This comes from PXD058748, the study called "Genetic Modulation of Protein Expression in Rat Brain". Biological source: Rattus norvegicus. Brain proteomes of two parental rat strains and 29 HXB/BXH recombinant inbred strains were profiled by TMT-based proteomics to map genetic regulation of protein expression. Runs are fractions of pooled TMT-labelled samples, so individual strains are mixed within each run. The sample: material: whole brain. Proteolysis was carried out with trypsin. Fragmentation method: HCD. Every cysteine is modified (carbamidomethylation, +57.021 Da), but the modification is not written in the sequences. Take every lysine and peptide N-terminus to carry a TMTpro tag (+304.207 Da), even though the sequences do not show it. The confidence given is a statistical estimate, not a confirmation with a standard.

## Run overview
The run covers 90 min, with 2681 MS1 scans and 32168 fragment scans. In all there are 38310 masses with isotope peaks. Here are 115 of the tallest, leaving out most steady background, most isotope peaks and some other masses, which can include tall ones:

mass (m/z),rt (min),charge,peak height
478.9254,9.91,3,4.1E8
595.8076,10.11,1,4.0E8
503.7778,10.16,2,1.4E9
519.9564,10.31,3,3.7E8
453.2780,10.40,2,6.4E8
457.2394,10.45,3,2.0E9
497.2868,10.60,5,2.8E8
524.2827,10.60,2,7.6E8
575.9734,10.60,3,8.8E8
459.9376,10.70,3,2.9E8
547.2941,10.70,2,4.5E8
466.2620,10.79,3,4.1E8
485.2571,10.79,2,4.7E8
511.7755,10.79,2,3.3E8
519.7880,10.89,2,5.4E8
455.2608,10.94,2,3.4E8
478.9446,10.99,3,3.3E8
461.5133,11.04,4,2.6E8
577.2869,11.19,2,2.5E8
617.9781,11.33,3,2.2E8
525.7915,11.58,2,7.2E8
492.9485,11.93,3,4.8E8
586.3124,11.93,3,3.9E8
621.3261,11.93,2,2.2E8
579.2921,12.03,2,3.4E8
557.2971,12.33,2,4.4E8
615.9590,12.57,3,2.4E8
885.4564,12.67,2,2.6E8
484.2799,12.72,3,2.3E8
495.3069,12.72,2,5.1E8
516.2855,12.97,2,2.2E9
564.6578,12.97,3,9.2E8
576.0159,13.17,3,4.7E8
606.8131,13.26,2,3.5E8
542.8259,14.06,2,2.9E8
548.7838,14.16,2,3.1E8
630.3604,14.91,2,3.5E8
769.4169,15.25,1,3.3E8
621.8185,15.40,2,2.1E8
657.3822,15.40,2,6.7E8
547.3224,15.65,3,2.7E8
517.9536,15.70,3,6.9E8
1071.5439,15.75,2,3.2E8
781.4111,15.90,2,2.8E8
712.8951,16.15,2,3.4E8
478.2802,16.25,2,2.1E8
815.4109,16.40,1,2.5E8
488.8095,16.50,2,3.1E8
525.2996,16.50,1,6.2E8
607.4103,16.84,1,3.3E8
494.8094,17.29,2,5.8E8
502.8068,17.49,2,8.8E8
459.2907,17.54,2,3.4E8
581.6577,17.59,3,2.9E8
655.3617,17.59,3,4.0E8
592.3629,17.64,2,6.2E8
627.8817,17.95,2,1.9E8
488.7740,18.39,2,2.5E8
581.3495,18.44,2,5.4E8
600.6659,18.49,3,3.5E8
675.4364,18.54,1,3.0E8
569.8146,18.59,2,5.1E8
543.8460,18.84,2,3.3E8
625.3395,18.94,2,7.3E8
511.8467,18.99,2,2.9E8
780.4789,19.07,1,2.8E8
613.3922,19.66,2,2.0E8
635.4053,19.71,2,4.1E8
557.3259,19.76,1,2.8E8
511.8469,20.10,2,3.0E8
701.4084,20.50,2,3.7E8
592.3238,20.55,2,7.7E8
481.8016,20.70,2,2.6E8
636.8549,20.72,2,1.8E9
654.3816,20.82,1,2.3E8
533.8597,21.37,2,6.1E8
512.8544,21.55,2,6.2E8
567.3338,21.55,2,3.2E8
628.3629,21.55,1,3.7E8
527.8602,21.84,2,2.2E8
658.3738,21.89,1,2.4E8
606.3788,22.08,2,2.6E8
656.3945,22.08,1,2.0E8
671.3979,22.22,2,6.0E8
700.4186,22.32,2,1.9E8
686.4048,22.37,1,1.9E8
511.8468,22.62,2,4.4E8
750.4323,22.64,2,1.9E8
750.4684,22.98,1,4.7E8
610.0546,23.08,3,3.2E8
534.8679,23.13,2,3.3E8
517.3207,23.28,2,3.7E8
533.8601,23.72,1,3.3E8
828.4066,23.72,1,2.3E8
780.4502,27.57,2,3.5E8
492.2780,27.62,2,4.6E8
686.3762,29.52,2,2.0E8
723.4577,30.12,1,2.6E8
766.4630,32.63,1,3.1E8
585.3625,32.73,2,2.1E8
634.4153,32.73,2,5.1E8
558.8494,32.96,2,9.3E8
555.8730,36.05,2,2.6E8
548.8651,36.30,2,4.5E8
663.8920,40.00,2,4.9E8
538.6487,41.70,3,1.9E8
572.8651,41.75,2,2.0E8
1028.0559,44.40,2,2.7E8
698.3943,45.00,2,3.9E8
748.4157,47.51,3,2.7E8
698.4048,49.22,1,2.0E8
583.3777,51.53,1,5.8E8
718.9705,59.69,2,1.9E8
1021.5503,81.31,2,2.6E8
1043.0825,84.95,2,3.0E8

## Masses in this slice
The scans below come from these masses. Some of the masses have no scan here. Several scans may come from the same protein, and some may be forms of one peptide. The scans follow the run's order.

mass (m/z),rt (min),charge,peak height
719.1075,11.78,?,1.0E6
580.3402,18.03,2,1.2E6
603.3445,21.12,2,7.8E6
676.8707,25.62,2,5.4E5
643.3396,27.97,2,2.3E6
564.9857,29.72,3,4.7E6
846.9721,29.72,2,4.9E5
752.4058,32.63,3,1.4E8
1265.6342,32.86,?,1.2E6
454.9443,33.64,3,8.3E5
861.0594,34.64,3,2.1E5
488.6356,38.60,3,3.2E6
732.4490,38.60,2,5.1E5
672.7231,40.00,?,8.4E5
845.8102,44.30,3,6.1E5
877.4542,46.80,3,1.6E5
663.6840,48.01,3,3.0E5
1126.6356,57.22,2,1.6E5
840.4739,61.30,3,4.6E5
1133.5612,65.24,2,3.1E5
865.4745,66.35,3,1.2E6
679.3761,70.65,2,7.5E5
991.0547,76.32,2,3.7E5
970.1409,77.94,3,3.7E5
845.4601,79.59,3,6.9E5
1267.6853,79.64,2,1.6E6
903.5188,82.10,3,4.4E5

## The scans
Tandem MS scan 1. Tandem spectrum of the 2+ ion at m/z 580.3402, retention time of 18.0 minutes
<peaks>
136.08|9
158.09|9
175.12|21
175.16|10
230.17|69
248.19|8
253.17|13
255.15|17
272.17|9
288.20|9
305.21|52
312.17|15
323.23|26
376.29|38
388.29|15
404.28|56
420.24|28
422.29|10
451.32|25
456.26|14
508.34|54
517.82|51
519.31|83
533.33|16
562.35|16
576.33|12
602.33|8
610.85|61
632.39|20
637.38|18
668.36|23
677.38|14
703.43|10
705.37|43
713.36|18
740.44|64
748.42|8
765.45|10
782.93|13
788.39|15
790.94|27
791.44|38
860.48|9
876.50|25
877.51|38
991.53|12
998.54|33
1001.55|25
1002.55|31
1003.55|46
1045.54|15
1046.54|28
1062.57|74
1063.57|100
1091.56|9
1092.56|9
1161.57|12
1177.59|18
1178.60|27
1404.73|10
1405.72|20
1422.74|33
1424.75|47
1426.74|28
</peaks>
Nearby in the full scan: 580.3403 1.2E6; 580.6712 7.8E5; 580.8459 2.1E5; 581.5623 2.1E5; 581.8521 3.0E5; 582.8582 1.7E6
Assignments:
ion	m/z
y7	740.44
cleaved tag	305.21
b1	420.24
y1	175.12
b3	632.39
y2-NH3	255.15
b2	533.33
y3-NH3	312.17
b4	703.43
y2	272.17
y1-NH3	158.09
Proposed sequence: DLVAQGPR
Reliability: 90%
Competing matches: none close
From: Cytoplasmic dynein 2 heavy chain 1 (Dync2h1, Q9JJ79)

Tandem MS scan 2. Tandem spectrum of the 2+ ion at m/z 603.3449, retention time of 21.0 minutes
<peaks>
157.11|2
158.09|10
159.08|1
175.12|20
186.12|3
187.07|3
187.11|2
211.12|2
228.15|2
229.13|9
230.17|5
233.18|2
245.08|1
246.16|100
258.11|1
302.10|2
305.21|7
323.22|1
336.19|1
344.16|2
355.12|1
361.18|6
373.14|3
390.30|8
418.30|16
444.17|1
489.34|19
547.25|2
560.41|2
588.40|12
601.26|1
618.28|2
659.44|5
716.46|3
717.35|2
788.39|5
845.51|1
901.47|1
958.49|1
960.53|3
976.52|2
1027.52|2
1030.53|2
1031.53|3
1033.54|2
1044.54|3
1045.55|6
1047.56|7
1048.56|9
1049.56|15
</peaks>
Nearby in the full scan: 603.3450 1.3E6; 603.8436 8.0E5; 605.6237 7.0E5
Assignments:
ion	m/z
y2	246.16
y1	175.12
b2	489.34
b1	418.30
b3	588.40
y1-NH3	158.09
y2-NH3	229.13
a1	390.30
cleaved tag	305.21
y3	361.18
b4	659.44
y8	788.39
b7	960.53
b5	716.46
int(GE)	187.07
int(AGED)	373.14
a3	560.41
y6	618.28
int(GED)	302.10
y3-NH3	344.16
y1-H2O	157.11
y7	717.35
y5	547.25
y2-H2O	228.15
int(AGE)	258.11
int(GE-CO)	159.08
b6	845.51
int(ED)	245.08
y6-NH3	601.26
Proposed sequence: LAVAGEDAR
Reliability: 99%
Competing matches: none close
From: Coronin-7 (Coro7, O35828)

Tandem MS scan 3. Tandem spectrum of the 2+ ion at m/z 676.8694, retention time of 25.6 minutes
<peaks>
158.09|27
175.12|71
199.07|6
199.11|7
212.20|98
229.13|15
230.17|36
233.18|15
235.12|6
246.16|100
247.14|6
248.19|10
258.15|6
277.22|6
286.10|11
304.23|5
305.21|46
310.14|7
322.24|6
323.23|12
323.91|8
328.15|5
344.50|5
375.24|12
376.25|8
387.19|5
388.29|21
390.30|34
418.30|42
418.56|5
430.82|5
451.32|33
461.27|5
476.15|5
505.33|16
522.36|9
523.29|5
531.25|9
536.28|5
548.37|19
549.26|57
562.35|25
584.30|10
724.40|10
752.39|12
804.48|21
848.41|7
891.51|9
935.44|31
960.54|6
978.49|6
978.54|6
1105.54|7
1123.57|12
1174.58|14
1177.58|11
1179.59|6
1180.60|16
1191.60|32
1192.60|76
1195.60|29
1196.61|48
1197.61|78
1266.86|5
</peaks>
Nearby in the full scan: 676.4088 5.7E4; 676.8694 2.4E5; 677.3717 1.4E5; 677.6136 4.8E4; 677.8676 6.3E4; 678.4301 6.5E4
Assignments:
ion	m/z
y2	246.16
y1	175.12
y5	549.26
cleaved tag	305.21
b1	418.30
a1	390.30
y9	935.44
y1-NH3	158.09
b3	562.35
b5	804.48
b2	505.33
y2-NH3	229.13
y5-H2O	531.25
b6	891.51
y8	848.41
int(SGL)	258.15
b7	978.54
b7-H2O	960.54
int(SGLE)	387.19
Proposed sequence: ISGLESSEAR
Reliability: 99%
Competing matches: none close
From: ADP-ribosylation factor GTPase-activating protein 2 (Arfgap2, Q3MID3)

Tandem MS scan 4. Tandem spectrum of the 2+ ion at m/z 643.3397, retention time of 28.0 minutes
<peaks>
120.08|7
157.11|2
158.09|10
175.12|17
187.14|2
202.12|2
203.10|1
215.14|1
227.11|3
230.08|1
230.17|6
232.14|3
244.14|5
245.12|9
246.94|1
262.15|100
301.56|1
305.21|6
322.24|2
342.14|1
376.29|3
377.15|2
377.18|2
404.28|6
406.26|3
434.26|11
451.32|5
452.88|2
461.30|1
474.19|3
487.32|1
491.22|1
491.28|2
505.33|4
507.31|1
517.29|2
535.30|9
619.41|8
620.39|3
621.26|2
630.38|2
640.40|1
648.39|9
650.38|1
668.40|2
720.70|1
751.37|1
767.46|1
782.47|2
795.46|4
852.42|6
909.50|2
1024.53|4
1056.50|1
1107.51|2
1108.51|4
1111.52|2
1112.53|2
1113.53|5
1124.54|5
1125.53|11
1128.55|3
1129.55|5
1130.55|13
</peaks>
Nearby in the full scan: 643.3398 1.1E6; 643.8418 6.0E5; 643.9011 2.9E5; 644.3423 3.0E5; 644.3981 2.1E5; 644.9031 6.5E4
Assignments:
ion	m/z
y2	262.15
y1	175.12
b1	434.26
y1-NH3	158.09
b3	648.39
b2	535.30
y2-NH3	245.12
F immonium	120.08
cleaved tag	305.21
y7	852.42
y2-H2O	244.14
b4	795.46
b6	1024.53
y4-NH3	474.19
a3	620.39
a1	406.26
b2-H2O	517.29
y3	377.18
int(FND)	377.15
b3-H2O	630.38
b5	909.50
y1-H2O	157.11
int(TL-CO)	187.14
y5-NH3	621.26
int(ND)	230.08
int(TL)	215.14
y6	751.37
a2	507.31
y4	491.22
a4	767.46
Proposed sequence: ETLFNDSR
Reliability: 99%
Competing matches: none close
From: GRIP1-associated protein 1 (Gripap1, Q9JHZ4)

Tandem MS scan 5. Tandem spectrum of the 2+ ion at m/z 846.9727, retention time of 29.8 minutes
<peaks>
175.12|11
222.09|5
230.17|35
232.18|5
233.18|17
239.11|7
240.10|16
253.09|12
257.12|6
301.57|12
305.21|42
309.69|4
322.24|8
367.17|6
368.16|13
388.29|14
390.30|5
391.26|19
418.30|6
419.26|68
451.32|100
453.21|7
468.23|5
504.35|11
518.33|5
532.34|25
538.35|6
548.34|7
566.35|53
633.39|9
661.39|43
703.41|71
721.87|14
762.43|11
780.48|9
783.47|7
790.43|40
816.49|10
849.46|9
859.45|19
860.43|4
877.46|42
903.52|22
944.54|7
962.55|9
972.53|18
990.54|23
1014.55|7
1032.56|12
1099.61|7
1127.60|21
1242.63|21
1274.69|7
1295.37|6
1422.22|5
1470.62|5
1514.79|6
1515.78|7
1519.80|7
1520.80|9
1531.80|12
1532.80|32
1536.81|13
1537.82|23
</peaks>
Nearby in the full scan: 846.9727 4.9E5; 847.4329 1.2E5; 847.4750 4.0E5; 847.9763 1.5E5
Assignments:
ion	m/z
y1	451.32
y3	703.41
b1	419.26
y2	566.35
b3	661.39
b5	877.46
cleaved tag	305.21
b4	790.43
b2	532.34
b6	990.54
y5	903.52
b8	1242.63
b7	1127.60
b5-H2O	859.45
a1	391.26
b6-H2O	972.53
int(HD)	253.09
y6	1032.56
a4	762.43
a2	504.35
y4	816.49
a6	962.55
a5	849.46
a3	633.39
a7	1099.61
y8	1274.69
y6-H2O	1014.55
y2-H2O	548.34
int(SLHD)	453.21
b5-NH3	860.43
Proposed sequence: NLEESLHDK
Reliability: 99%
Competing matches: none close
From: PTPRF interacting protein alpha 2 (Ppfia2, A0A8I6AM56)

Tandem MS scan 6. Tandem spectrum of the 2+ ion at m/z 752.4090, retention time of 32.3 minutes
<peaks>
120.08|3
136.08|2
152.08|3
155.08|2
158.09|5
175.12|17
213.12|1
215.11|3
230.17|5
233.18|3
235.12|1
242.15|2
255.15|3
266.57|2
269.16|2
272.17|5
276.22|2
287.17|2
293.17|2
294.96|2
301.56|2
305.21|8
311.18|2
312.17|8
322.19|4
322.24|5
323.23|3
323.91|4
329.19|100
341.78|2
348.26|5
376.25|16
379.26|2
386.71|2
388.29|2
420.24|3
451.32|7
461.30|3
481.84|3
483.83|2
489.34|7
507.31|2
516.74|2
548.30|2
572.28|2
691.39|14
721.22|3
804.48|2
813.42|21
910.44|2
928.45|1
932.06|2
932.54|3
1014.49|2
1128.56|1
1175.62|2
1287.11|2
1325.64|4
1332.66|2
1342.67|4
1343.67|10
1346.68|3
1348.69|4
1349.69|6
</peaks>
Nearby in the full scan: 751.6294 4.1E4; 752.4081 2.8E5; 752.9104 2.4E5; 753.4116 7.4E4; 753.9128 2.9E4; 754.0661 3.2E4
Assignments:
ion	m/z
y3	329.19
y8	813.42
y1	175.12
b1	376.25
b4	691.39
cleaved tag	305.21
y3-NH3	312.17
b2	489.34
a1	348.26
y1-NH3	158.09
y2	272.17
b6	932.54
y2-NH3	255.15
b5	804.48
int(GP)	155.08
y6	572.28
y3-H2O	311.18
int(LQ)	242.15
b9	1175.62
y9-H2O	910.44
y11	1128.56
y9	928.45
Proposed sequence: ALSDLQAGDGPR
Reliability: 99%
Competing matches: none close
From: Delphilin (Grid2ip, A0A8I6A1R4)

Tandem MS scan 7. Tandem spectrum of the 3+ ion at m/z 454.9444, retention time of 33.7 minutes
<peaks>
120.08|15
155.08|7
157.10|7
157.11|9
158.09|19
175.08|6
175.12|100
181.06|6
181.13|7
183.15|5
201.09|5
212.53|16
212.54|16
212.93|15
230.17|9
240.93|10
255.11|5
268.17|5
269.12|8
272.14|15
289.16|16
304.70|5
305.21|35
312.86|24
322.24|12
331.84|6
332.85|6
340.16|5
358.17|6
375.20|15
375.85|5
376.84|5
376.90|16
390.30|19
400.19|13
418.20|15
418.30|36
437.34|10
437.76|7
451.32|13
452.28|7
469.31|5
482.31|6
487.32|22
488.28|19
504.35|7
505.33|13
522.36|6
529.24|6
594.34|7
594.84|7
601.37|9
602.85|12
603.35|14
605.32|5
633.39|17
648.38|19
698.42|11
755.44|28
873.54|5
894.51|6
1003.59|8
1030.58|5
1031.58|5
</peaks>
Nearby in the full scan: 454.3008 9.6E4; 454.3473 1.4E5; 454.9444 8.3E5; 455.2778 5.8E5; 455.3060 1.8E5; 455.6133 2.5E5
Assignments:
ion	m/z
y1	175.12
cleaved tag	305.21
y7	755.44
b3-NH3	648.38
y4	488.28
y1-NH3	158.09
y3	375.20
F immonium	120.08
y6	698.42
y5	601.37
y1-H2O	157.11
b1	452.28
y8-NH3	894.51
y3-NH3	358.17
b2++	304.70
int(GPL)	268.17
Proposed sequence: FRGPLLAER
Reliability: 99%
Competing matches: none close
From: Ubiquitin carboxyl-terminal hydrolase CYLD (Cyld, Q66H62)

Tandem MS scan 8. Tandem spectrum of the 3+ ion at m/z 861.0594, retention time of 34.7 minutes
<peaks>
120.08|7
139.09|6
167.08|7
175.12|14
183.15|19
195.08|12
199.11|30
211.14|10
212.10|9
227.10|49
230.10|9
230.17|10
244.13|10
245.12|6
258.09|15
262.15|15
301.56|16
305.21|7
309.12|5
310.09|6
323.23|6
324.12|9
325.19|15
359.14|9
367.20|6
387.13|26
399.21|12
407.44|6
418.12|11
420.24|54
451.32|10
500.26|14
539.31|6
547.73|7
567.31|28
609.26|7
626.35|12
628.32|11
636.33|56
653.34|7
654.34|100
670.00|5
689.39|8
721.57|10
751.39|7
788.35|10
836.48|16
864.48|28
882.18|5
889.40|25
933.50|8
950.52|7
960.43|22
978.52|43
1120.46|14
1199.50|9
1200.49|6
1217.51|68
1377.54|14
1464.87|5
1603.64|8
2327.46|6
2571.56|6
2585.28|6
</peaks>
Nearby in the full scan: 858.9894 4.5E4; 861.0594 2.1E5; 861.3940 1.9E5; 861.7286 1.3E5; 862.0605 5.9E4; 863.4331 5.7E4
Assignments:
ion	m/z
b3	654.34
y10	1217.51
b3-H2O	636.33
b1	420.24
int(PE)	227.10
b6	978.52
int(PE-CO)	199.11
b2	567.31
b5	864.48
int(PEC)	387.13
y7	889.40
y8	960.43
int(PI-CO)	183.15
a5	836.48
int(PIN)	325.19
y2	262.15
int(CP)	258.09
y9	1120.46
y4	500.26
y11	1377.54
y1	175.12
a3	626.35
y3	399.21
int(CPC)	418.12
y5	628.32
int(PI)	211.14
y6	788.35
int(NP)	212.10
y10-H2O	1199.50
int(CP-CO)	230.10
y13	1603.64
b4	751.39
cleaved tag	305.21
F immonium	120.08
a6	950.52
y10++	609.26
y2-NH3	245.12
a2	539.31
y10-NH3	1200.49
Proposed sequence: DFSPINPECPCATCQTHSR
Reliability: 99%
Competing matches: none close
From: Queuine tRNA-ribosyltransferase catalytic subunit 1 (Qtrt1, Q4QR99)

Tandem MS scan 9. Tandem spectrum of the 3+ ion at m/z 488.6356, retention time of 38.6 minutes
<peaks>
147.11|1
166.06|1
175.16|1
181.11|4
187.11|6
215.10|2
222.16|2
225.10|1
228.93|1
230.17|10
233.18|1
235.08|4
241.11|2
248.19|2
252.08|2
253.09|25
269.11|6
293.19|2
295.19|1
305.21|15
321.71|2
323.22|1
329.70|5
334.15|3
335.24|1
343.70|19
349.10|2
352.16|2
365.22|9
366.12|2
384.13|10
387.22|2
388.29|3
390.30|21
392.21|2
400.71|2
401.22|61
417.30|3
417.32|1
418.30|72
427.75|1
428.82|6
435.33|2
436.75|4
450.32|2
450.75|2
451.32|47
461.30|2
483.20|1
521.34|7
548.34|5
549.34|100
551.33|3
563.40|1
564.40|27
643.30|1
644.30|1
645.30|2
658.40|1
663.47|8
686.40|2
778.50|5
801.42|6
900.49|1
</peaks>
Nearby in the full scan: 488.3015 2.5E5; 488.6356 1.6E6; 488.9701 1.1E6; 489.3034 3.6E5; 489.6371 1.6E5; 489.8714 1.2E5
Assignments:
ion	m/z
b2	549.34
b1	418.30
b4++	401.22
y1	451.32
y2	564.40
int(HD)	253.09
a1	390.30
b3++	343.70
cleaved tag	305.21
int(MHD)	384.13
y3	663.47
a2	521.34
b4	801.42
int(MH)	269.11
int(DV-CO)	187.11
y4	778.50
int(MH-CO)	241.11
b3	686.40
b4-H2O++	392.21
b5++	450.75
int(HDV)	352.16
int(DV)	215.10
a3	658.40
int(HD-CO)	225.10
b5	900.49
int(MHDV)	483.20
Proposed sequence: IMHDVIK
Reliability: 99%
Competing matches: none close
From: Syntaxin-binding protein 1 (Stxbp1, P61765)

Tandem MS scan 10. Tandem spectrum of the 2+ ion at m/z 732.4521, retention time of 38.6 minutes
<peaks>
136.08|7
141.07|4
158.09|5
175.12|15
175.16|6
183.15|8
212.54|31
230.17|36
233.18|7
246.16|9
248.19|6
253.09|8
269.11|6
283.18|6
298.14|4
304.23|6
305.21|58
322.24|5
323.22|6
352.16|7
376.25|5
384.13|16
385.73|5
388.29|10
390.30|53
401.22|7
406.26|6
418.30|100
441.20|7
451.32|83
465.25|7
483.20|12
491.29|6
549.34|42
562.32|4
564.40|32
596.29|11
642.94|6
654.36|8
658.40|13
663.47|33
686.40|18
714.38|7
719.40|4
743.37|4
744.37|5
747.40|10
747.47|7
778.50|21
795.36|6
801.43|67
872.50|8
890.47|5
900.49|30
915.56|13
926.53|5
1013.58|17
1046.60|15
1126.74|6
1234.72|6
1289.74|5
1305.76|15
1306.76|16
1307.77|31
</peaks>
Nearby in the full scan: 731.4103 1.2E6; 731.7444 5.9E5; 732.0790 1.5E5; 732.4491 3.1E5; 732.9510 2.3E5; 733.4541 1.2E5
The same neutral mass as scan 9, at another charge and at about the same time. Recurring here: that scan's b3, b4, b4++, b5, y1, y2, y3 and y4.
Assignments:
ion	m/z
b1	418.30
y1	451.32
b4	801.43
cleaved tag	305.21
a1	390.30
b2	549.34
y3	663.47
y2	564.40
b5	900.49
y4	778.50
b3	686.40
b6	1013.58
int(MHD)	384.13
y6	1046.60
y5	915.56
a3	658.40
int(MHDV)	483.20
a5	872.50
int(HD)	253.09
int(HDV)	352.16
int(HDVI)	465.25
b4++	401.22
int(MH)	269.11
Proposed sequence: IMHDVIK
Reliability: 99%
Competing matches: none close
From: Syntaxin-binding protein 1 (Stxbp1, P61765)

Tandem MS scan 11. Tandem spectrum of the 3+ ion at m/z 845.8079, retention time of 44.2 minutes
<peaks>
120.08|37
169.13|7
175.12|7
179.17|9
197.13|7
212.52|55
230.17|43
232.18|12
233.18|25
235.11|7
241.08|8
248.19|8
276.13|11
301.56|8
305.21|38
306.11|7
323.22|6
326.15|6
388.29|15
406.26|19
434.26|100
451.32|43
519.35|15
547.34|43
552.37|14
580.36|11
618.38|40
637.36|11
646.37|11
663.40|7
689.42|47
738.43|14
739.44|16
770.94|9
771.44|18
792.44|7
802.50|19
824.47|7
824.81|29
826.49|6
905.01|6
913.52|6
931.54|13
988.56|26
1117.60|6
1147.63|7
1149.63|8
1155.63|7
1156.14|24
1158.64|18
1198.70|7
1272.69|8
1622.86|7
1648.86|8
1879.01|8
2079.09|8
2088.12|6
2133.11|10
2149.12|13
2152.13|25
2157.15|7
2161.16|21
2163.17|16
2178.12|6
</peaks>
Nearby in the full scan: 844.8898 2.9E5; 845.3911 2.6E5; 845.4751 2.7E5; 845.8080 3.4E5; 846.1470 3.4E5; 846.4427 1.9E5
Assignments:
ion	m/z
b1	434.26
b4	689.42
b2	547.34
y1	451.32
b3	618.38
cleaved tag	305.21
b7	988.56
b5	802.50
a1	406.26
a2	519.35
b6	931.54
y2	580.36
b9++	637.36
y7-H2O	1147.63
y8-CH4SO	1198.70
precursor-CH4SO+++	824.47
y4-CH4SO	792.44
y3-CH4SO	663.40
b14++	905.01
b8	1117.60
Proposed sequence: EIAALEGERPLPVEM(ox)EK
Reliability: 99%
Competing matches: none close
From: Hepatoma-derived growth factor (Hdgf, Q8VHK7)

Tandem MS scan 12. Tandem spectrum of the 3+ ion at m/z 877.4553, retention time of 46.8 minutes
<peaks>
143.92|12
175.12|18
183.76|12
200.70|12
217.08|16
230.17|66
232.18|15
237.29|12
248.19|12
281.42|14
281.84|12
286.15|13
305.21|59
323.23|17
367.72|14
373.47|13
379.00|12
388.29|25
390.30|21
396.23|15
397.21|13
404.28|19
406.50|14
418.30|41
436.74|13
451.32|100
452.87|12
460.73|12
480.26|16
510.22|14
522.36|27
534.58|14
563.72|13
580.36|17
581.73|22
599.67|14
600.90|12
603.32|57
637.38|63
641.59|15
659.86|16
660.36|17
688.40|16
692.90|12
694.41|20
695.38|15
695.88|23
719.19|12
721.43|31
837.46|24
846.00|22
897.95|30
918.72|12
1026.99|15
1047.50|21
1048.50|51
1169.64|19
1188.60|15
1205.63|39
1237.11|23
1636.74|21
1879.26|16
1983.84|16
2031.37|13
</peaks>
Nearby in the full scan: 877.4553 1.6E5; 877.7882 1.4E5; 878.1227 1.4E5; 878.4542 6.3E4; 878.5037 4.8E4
Assignments:
ion	m/z
y1	451.32
y3	637.38
cleaved tag	305.21
b7++	603.32
b1	418.30
b7	1205.63
y5	837.46
b9++ isotope	695.88
a1	390.30
y2	580.36
b8++ isotope	660.36
b8++	659.86
b9++	695.38
b7-NH3	1188.60
b3++	367.72
Proposed sequence: LCRVEQDLAMGTDAEGEK
Reliability: 99%
Competing matches: none close
From: Syntaxin-binding protein 1 (Stxbp1, P61765)

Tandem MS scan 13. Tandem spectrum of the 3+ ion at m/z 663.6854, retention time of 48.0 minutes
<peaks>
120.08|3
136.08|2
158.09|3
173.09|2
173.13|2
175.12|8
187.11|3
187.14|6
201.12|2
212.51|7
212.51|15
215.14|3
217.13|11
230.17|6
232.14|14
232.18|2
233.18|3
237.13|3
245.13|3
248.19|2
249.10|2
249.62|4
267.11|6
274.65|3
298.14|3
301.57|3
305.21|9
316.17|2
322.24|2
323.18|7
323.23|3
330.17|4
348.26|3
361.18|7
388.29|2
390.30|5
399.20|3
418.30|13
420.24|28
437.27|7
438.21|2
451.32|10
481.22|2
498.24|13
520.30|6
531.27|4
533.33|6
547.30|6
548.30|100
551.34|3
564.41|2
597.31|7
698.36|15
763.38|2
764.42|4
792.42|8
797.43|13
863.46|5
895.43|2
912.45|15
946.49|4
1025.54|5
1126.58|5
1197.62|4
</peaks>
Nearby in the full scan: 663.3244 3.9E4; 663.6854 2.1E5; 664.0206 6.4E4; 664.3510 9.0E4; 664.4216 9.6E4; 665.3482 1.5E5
Assignments:
ion	m/z
b2	548.30
b1	420.24
y8	912.45
y6	698.36
y2	232.14
y4	498.24
y7	797.43
int(PF-CO)	217.13
cleaved tag	305.21
y1	175.12
b4	792.42
y3	361.18
y5	597.31
int(HE)	267.11
a2	520.30
int(TL-CO)	187.14
b5	863.46
y9	1025.54
y10	1126.58
int(TLD)	330.17
b2-NH3	531.27
a4	764.42
b6-H2O	946.49
y4++	249.62
y11	1197.62
F immonium	120.08
int(PF)	245.13
int(VH)	237.13
int(TL)	215.14
y1-NH3	158.09
int(PFA)	316.17
int(VT)	201.12
int(AT)	173.09
int(HE-H2O)	249.10
y4-NH3	481.22
int(VT-CO)	173.13
y8-NH3	895.43
Proposed sequence: DQPFATLDVTVHEGR
Reliability: 99%
Competing matches: none close
From: Putative GTP-binding protein 6 (Gtpbp6, A0A8I5ZU18)

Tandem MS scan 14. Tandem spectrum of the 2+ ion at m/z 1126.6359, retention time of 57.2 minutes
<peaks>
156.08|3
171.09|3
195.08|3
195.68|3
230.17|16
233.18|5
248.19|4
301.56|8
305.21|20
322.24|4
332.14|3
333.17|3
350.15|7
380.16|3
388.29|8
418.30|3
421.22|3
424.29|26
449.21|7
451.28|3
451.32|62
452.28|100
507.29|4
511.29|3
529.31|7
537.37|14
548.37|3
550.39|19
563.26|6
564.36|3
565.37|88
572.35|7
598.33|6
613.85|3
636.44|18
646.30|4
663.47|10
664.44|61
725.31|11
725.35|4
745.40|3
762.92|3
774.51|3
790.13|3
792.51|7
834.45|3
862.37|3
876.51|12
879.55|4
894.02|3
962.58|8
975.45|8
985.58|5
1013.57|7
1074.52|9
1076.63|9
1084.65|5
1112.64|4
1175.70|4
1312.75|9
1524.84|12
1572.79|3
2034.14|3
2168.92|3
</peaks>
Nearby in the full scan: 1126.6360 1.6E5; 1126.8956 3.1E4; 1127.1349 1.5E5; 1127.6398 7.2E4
Assignments:
ion	m/z
b1	452.28
b2	565.37
y1	451.32
b3	664.44
a1	424.29
cleaved tag	305.21
y2	550.39
a3	636.44
a2	537.37
b5	876.51
y11-CH4SO	1524.84
y3	663.47
y9-CH4SO	1312.75
y7-CH4SO	1076.63
y6-CH4SO	962.58
b6	1013.57
int(PDH)	350.15
y4	792.51
int(VPDH)	449.21
int(PDHVN)	563.26
a6	985.58
a7	1084.65
y8-CH4SO	1175.70
y5	879.55
b7	1112.64
y4-H2O	774.51
b8++	613.85
Proposed sequence: FLVPDHVNM(ox)SELVK
Reliability: 99%
Competing matches: none close
From: Microtubule-associated protein 1 light chain 3 alpha (Map1lc3a, Q6XVN8)

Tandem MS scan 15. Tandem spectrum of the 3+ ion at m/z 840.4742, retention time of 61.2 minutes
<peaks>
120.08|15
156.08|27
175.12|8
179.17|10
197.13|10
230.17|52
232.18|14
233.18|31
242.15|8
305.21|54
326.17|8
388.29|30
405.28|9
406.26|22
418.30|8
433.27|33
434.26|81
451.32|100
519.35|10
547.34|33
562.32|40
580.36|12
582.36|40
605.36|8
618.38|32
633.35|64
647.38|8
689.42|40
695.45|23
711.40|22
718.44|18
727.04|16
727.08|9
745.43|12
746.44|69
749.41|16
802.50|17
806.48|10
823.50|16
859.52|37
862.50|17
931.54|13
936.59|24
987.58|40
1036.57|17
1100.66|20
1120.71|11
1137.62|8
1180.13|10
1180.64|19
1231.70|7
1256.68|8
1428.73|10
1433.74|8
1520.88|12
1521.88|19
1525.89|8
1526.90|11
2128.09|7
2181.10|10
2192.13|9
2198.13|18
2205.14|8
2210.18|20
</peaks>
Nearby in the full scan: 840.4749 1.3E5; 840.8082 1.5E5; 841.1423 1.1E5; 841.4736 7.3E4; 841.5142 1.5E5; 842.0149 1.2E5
Compared with scan 11, the neutral mass is about 16.00 Da lighter. Shared peaks include scan 11's b1, b2, b3, b4, b5, b6, y1 and y2.
Assignments:
ion	m/z
y1	451.32
b1	434.26
cleaved tag	305.21
b4	689.42
b2	547.34
b3	618.38
a1	406.26
y3	711.40
b5	802.50
y6	1036.57
b6	931.54
y2	580.36
a2	519.35
b9-NH3	1256.68
int(PVE)	326.17
Proposed sequence: EIAALEGERPLPVEMEK
Reliability: 99%
Competing matches: none close
From: Hepatoma-derived growth factor (Hdgf, Q8VHK7)

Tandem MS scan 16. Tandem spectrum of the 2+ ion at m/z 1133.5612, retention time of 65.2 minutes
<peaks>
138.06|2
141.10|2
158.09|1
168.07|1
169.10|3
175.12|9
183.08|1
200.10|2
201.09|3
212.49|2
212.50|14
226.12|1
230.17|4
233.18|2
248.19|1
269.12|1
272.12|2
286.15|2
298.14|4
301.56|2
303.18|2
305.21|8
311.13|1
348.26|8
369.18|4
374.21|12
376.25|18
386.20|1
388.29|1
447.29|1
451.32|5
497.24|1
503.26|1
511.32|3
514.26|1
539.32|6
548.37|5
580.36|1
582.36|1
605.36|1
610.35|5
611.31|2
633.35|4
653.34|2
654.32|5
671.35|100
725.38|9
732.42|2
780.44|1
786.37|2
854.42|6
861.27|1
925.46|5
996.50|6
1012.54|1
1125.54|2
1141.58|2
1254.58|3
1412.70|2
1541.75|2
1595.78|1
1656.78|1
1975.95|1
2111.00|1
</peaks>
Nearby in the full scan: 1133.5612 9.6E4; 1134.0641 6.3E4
Assignments:
ion	m/z
y6	671.35
b1	376.25
y3	374.21
b4	725.38
y1	175.12
a1	348.26
cleaved tag	305.21
b5	854.42
b2	539.32
b7	996.50
y6-NH3	654.32
b6	925.46
b3	610.35
int(PAEA)	369.18
int(PAE)	298.14
int(PA)	169.10
a2	511.32
b9	1254.58
int(EA)	201.09
b8	1125.54
y6-H2O	653.34
y2-NH3	286.15
int(EAA)	272.12
y7	786.37
y13	1412.70
int(PA-CO)	141.10
int(AQ)	200.10
y10	1141.58
y2	303.18
y14	1541.75
int(EA-H2O)	183.08
y4	503.26
a3	582.36
y9	1012.54
b12	1595.78
y1-NH3	158.09
y15	1656.78
int(PAEAQ)	497.24
Proposed sequence: AYADEAAEELLDPAEAQR
Reliability: 99%
Competing matches: none close
From: Plexin-D1 (Plxnd1, D4AA77)

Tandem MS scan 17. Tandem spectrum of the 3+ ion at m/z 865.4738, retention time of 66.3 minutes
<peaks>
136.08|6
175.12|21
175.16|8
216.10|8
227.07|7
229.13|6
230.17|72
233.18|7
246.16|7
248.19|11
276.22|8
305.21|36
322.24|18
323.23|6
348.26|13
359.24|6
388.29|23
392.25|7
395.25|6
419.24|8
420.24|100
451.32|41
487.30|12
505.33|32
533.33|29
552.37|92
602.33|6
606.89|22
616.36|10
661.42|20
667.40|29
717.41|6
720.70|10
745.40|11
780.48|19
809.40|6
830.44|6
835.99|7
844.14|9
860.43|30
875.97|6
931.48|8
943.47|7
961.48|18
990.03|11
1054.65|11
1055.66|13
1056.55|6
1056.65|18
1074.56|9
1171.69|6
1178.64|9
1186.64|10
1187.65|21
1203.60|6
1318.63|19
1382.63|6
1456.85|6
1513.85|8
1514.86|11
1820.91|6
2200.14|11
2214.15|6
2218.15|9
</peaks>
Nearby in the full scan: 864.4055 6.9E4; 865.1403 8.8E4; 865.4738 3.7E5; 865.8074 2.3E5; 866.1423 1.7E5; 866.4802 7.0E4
Assignments:
ion	m/z
b1	420.24
y2	552.37
y1	451.32
cleaved tag	305.21
a2	505.33
b5-CH4SO	860.43
b2	533.33
y3	667.40
y5++	606.89
int(DKL)	661.42
y4	780.48
b9-CH4SO	1318.63
b6-CH4SO	961.48
b4-CH4SO	745.40
b3-CH4SO	616.36
b7-CH4SO	1074.56
precursor-CH4SO+++	844.14
a1	392.25
y9++	835.99
b4	809.40
y7	1456.85
b8-CH4SO	1203.60
b9	1382.63
Proposed sequence: DIM(ox)EDTIEDKLDTK
Reliability: 99%
Competing matches: none close
From: Syntaxin-binding protein 1 (Stxbp1, P61765)

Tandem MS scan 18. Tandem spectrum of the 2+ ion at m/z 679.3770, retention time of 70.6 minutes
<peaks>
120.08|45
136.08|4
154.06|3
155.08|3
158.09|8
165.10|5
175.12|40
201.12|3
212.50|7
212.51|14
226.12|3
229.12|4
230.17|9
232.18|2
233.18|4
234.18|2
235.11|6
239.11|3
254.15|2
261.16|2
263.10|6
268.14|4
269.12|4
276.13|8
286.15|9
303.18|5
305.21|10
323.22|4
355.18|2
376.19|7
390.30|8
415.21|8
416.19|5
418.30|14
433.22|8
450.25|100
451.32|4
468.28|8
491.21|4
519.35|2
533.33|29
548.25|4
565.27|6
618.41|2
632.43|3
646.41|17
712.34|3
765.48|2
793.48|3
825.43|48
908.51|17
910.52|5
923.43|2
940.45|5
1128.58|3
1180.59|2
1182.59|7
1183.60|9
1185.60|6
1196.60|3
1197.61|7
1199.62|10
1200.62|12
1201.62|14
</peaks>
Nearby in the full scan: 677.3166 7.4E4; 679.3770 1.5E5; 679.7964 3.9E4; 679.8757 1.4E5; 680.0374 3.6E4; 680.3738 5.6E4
Assignments:
ion	m/z
y3	450.25
y6	825.43
F immonium	120.08
y1	175.12
b2	533.33
b5	908.51
b3	646.41
b1	418.30
cleaved tag	305.21
y2-NH3	286.15
int(FQ)	276.13
y3-NH3	433.22
a1	390.30
y1-NH3	158.09
int(DLF)	376.19
int(FD-CO)	235.11
int(FD)	263.10
y4	565.27
y7	940.45
y2	303.18
int(DL)	229.12
int(DLFD)	491.21
y4-NH3	548.25
int(DL-CO)	201.12
y5	712.34
b4	793.48
a4	765.48
y7-NH3	923.43
int(LF)	261.16
a3	618.41
Proposed sequence: IDLFDFQR
Reliability: 99%
Competing matches: none close
From: F-box/LRR-repeat protein 20 (Fbxl20, Q9QZH7)

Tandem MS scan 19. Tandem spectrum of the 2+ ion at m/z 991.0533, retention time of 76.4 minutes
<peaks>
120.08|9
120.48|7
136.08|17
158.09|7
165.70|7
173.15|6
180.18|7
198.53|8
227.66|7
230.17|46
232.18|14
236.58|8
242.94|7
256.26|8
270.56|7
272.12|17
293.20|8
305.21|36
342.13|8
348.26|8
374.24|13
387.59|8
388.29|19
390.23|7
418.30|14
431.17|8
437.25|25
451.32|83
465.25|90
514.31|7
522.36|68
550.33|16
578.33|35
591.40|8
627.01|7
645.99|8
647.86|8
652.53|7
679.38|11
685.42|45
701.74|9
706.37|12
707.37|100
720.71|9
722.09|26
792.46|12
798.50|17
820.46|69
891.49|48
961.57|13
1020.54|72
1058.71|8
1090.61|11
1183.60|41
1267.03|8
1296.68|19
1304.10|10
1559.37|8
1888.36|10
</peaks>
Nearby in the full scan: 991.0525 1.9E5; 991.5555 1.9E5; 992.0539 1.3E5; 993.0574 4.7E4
Assignments:
ion	m/z
b3	707.37
b1	465.25
y1	451.32
b6	1020.54
b4	820.46
y2	522.36
b5	891.49
y3	685.42
b7	1183.60
cleaved tag	305.21
b2	578.33
a1	437.25
b8	1296.68
y4	798.50
Y immonium	136.08
a2	550.33
y5	961.57
a4	792.46
y6	1090.61
a3	679.38
Proposed sequence: CLELAEYLYAK
Reliability: 99%
Competing matches: none close
From: Glutamate decarboxylase 1 (Gad1, P18088)

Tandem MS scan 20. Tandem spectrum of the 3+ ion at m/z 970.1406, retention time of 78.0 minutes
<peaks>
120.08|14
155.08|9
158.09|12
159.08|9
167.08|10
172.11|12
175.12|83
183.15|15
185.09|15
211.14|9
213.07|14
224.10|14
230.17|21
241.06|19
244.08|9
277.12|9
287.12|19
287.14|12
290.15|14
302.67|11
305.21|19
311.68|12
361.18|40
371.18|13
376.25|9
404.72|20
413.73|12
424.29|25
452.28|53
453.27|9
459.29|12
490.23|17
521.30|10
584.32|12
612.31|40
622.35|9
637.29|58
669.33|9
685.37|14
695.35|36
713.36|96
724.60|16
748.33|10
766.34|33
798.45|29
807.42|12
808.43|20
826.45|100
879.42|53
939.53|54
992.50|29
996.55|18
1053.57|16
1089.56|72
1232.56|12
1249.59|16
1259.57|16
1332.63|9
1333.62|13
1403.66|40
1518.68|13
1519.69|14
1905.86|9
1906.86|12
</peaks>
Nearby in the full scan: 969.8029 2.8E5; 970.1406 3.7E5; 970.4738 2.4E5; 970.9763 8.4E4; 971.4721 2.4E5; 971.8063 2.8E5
Assignments:
ion	m/z
b4	826.45
b3	713.36
y1	175.12
y9	1089.56
y5	637.29
b5	939.53
y7	879.42
b1	452.28
y3	361.18
y12-CH4SO	1403.66
b2	612.31
b3-H2O	695.35
y6	766.34
y8	992.50
a4	798.45
a1	424.29
b4-H2O	808.43
cleaved tag	305.21
b6	996.55
y4	490.23
b7	1053.57
y10	1249.59
int(PI-CO)	183.15
y13-CH4SO isotope	1519.69
a3	685.37
F immonium	120.08
y2	290.15
y11-CH4SO isotope	1333.62
int(CPI)	371.18
y13-CH4SO	1518.68
y10-NH3	1232.56
y18-CH4SO isotope	1906.86
y1-NH3	158.09
a2	584.32
y6-H2O	748.33
int(PI)	211.14
int(PILE)	453.27
y18-CH4SO	1905.86
int(EF)	277.12
int(GT)	159.08
y11-CH4SO	1332.63
Proposed sequence: FCTLLGGTTADAM(ox)CPILEFEADR
Reliability: 90%
Competing matches: none close
From: ATPase H+ transporting V0 subunit D1 (Atp6v0d1, F7FFW7)

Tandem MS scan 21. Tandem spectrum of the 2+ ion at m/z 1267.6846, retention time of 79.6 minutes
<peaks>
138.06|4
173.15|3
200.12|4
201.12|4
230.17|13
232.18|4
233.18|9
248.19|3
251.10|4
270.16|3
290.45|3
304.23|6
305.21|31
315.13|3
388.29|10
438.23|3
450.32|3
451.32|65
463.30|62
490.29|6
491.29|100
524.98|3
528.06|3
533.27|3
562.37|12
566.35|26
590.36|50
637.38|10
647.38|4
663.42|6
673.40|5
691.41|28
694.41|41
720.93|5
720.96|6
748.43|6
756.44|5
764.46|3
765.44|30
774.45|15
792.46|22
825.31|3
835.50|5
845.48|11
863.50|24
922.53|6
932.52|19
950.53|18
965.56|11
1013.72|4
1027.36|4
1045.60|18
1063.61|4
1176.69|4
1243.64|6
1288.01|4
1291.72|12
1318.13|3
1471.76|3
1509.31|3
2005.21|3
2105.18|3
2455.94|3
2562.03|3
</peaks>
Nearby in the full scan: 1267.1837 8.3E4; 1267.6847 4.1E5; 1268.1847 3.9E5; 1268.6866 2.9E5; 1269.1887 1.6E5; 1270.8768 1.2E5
Assignments:
ion	m/z
b1	491.29
y1	451.32
a1	463.30
b2	590.36
y4	694.41
cleaved tag	305.21
y5	765.44
b3	691.41
y2	566.35
b5	863.50
b4	792.46
b6-H2O	932.52
b6	950.53
b7-H2O	1045.60
b4-H2O	774.45
a2	562.37
b9	1291.72
b5-H2O	845.48
y7	965.56
y3	637.38
a6	922.53
y9	1243.64
a3	663.42
b3-H2O	673.40
a5	835.50
b8	1176.69
b7	1063.61
int(VT)	201.12
int(AGAD)	315.13
a4	764.46
y11	1471.76
Proposed sequence: WVTTASLLDYDTVAGADK
Reliability: 99%
Competing matches: none close
From: Splicing factor 3B subunit 3 (Sf3b3, E9PT66)

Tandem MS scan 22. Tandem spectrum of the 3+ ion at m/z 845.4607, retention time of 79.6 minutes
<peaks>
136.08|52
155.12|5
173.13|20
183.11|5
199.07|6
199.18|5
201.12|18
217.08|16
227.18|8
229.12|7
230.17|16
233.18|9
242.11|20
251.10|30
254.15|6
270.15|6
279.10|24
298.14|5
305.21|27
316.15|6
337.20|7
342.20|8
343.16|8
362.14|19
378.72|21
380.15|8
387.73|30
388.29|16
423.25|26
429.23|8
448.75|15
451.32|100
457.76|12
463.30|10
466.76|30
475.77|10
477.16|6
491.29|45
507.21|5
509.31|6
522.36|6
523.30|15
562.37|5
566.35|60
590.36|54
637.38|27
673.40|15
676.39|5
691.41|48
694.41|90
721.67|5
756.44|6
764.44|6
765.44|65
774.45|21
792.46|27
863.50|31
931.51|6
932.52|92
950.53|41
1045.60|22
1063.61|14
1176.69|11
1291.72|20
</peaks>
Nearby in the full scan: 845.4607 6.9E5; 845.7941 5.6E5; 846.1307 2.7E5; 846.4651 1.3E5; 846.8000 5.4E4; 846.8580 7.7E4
The same neutral mass as scan 21, in a different charge state and at about the same time. Recurring here: scan 21's b7, b8, b9, y1, y2, y3, y4 and y5.
Assignments:
ion	m/z
y1	451.32
b6-H2O	932.52
y4	694.41
y5	765.44
y2	566.35
b2	590.36
Y immonium	136.08
b3	691.41
b1	491.29
b6	950.53
b5	863.50
int(DY-CO)	251.10
cleaved tag	305.21
b4	792.46
y3	637.38
int(DY)	279.10
b7-H2O	1045.60
b4-H2O	774.45
b9	1291.72
int(VT-CO)	173.13
int(YDT-H2O)	362.14
int(VT)	201.12
int(DT)	217.08
b3-H2O	673.40
b7	1063.61
b8	1176.69
a1	463.30
int(LL)	227.18
int(LLD)	342.20
int(YDT)	380.15
int(SLLD)	429.23
int(LD)	229.12
int(DT-H2O)	199.07
int(DTV)	316.15
int(LL-CO)	199.18
int(LDYD)	507.21
a2	562.37
int(VT-H2O)	183.11
int(DTV-H2O)	298.14
y4-H2O	676.39
Proposed sequence: WVTTASLLDYDTVAGADK
Reliability: 99%
Competing matches: none close
From: Splicing factor 3B subunit 3 (Sf3b3, E9PT66)

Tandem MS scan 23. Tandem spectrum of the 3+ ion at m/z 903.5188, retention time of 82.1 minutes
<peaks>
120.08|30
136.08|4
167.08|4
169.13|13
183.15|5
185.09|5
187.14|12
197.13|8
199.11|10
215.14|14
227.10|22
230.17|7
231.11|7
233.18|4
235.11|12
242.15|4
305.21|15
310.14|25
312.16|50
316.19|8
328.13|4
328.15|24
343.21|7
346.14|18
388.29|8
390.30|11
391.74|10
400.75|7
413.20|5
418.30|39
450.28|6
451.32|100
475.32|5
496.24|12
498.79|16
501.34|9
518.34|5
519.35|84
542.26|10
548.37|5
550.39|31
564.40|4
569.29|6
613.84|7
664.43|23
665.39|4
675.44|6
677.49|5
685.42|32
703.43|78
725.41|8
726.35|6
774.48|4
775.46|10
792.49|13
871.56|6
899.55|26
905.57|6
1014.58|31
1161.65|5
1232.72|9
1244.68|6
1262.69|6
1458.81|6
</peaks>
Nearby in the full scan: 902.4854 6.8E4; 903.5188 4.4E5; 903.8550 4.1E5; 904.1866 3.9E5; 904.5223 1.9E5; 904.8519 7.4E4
Assignments:
ion	m/z
y1	451.32
b2	519.35
b4	703.43
int(PVD)	312.16
b1	418.30
b4-H2O	685.42
y2	550.39
b7	1014.58
F immonium	120.08
b6	899.55
int(TPE-H2O)	310.14
int(TPE)	328.15
y3	664.43
int(PE)	227.10
cleaved tag	305.21
int(TI)	215.14
y4	792.49
int(PV-CO)	169.13
int(TI-CO)	187.14
int(PSPVD)	496.24
a1	390.30
int(TP)	199.11
y4-NH3	775.46
y8	1232.72
b2-H2O	501.34
int(TIT)	316.19
int(PV)	197.13
b9-H2O	1244.68
y5	905.57
b9	1262.69
b11-H2O	1458.81
a6	871.56
int(PETLQ)	569.29
a4	675.44
b8	1161.65
int(PS)	185.09
y4-H2O	774.48
int(PS-H2O)	167.08
int(LQ)	242.15
Proposed sequence: LTPSPVDFTITPETLQNVK
Reliability: 99%
Competing matches: none close
From: Vacuolar protein sorting-associated protein 26C (Vps26c, A0A8I6A9V7)

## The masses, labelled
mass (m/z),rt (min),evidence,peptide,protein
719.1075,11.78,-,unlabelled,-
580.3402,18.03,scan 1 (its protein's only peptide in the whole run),DLVAQGPR,Dync2h1 (rests on one peptide)
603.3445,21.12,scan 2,LAVAGEDAR,Coro7
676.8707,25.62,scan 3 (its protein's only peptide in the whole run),ISGLESSEAR,Arfgap2 (rests on one peptide)
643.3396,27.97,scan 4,ETLFNDSR,Gripap1
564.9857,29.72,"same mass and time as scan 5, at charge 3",NLEESLHDK,Ppfia2
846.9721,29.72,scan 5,NLEESLHDK,Ppfia2
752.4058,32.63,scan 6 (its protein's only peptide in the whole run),ALSDLQAGDGPR,Grid2ip (rests on one peptide)
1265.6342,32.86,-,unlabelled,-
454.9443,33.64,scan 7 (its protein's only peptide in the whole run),FRGPLLAER,Cyld (rests on one peptide)
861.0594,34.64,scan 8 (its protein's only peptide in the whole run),DFSPINPECPCATCQTHSR,Qtrt1 (rests on one peptide)
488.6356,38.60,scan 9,IMHDVIK,Stxbp1
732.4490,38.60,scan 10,IMHDVIK,Stxbp1
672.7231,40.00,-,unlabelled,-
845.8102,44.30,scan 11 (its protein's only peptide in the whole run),EIAALEGERPLPVEM(ox)EK,Hdgf (rests on one peptide)
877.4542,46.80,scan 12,LCRVEQDLAMGTDAEGEK,Stxbp1
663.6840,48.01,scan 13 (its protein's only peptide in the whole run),DQPFATLDVTVHEGR,Gtpbp6 (rests on one peptide)
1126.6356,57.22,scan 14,FLVPDHVNM(ox)SELVK,Map1lc3a
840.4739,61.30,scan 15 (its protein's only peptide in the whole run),EIAALEGERPLPVEMEK,Hdgf (rests on one peptide)
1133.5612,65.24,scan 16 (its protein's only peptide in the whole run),AYADEAAEELLDPAEAQR,Plxnd1 (rests on one peptide)
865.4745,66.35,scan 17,DIM(ox)EDTIEDKLDTK,Stxbp1
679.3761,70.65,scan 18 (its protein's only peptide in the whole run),IDLFDFQR,Fbxl20 (rests on one peptide)
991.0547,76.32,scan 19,CLELAEYLYAK,Gad1
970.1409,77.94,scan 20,FCTLLGGTTADAM(ox)CPILEFEADR,Atp6v0d1
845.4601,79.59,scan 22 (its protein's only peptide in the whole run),WVTTASLLDYDTVAGADK,Sf3b3 (rests on one peptide)
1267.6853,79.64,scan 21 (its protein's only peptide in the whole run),WVTTASLLDYDTVAGADK,Sf3b3 (rests on one peptide)
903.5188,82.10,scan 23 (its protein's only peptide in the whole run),LTPSPVDFTITPETLQNVK,Vps26c (rests on one peptide)

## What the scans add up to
- Scans 9, 10, 12 and 17: 3 peptides of Syntaxin-binding protein 1 (Stxbp1, P61765). These scans cover residues 14-20, 365-382 and 484-497 of its 594 residues.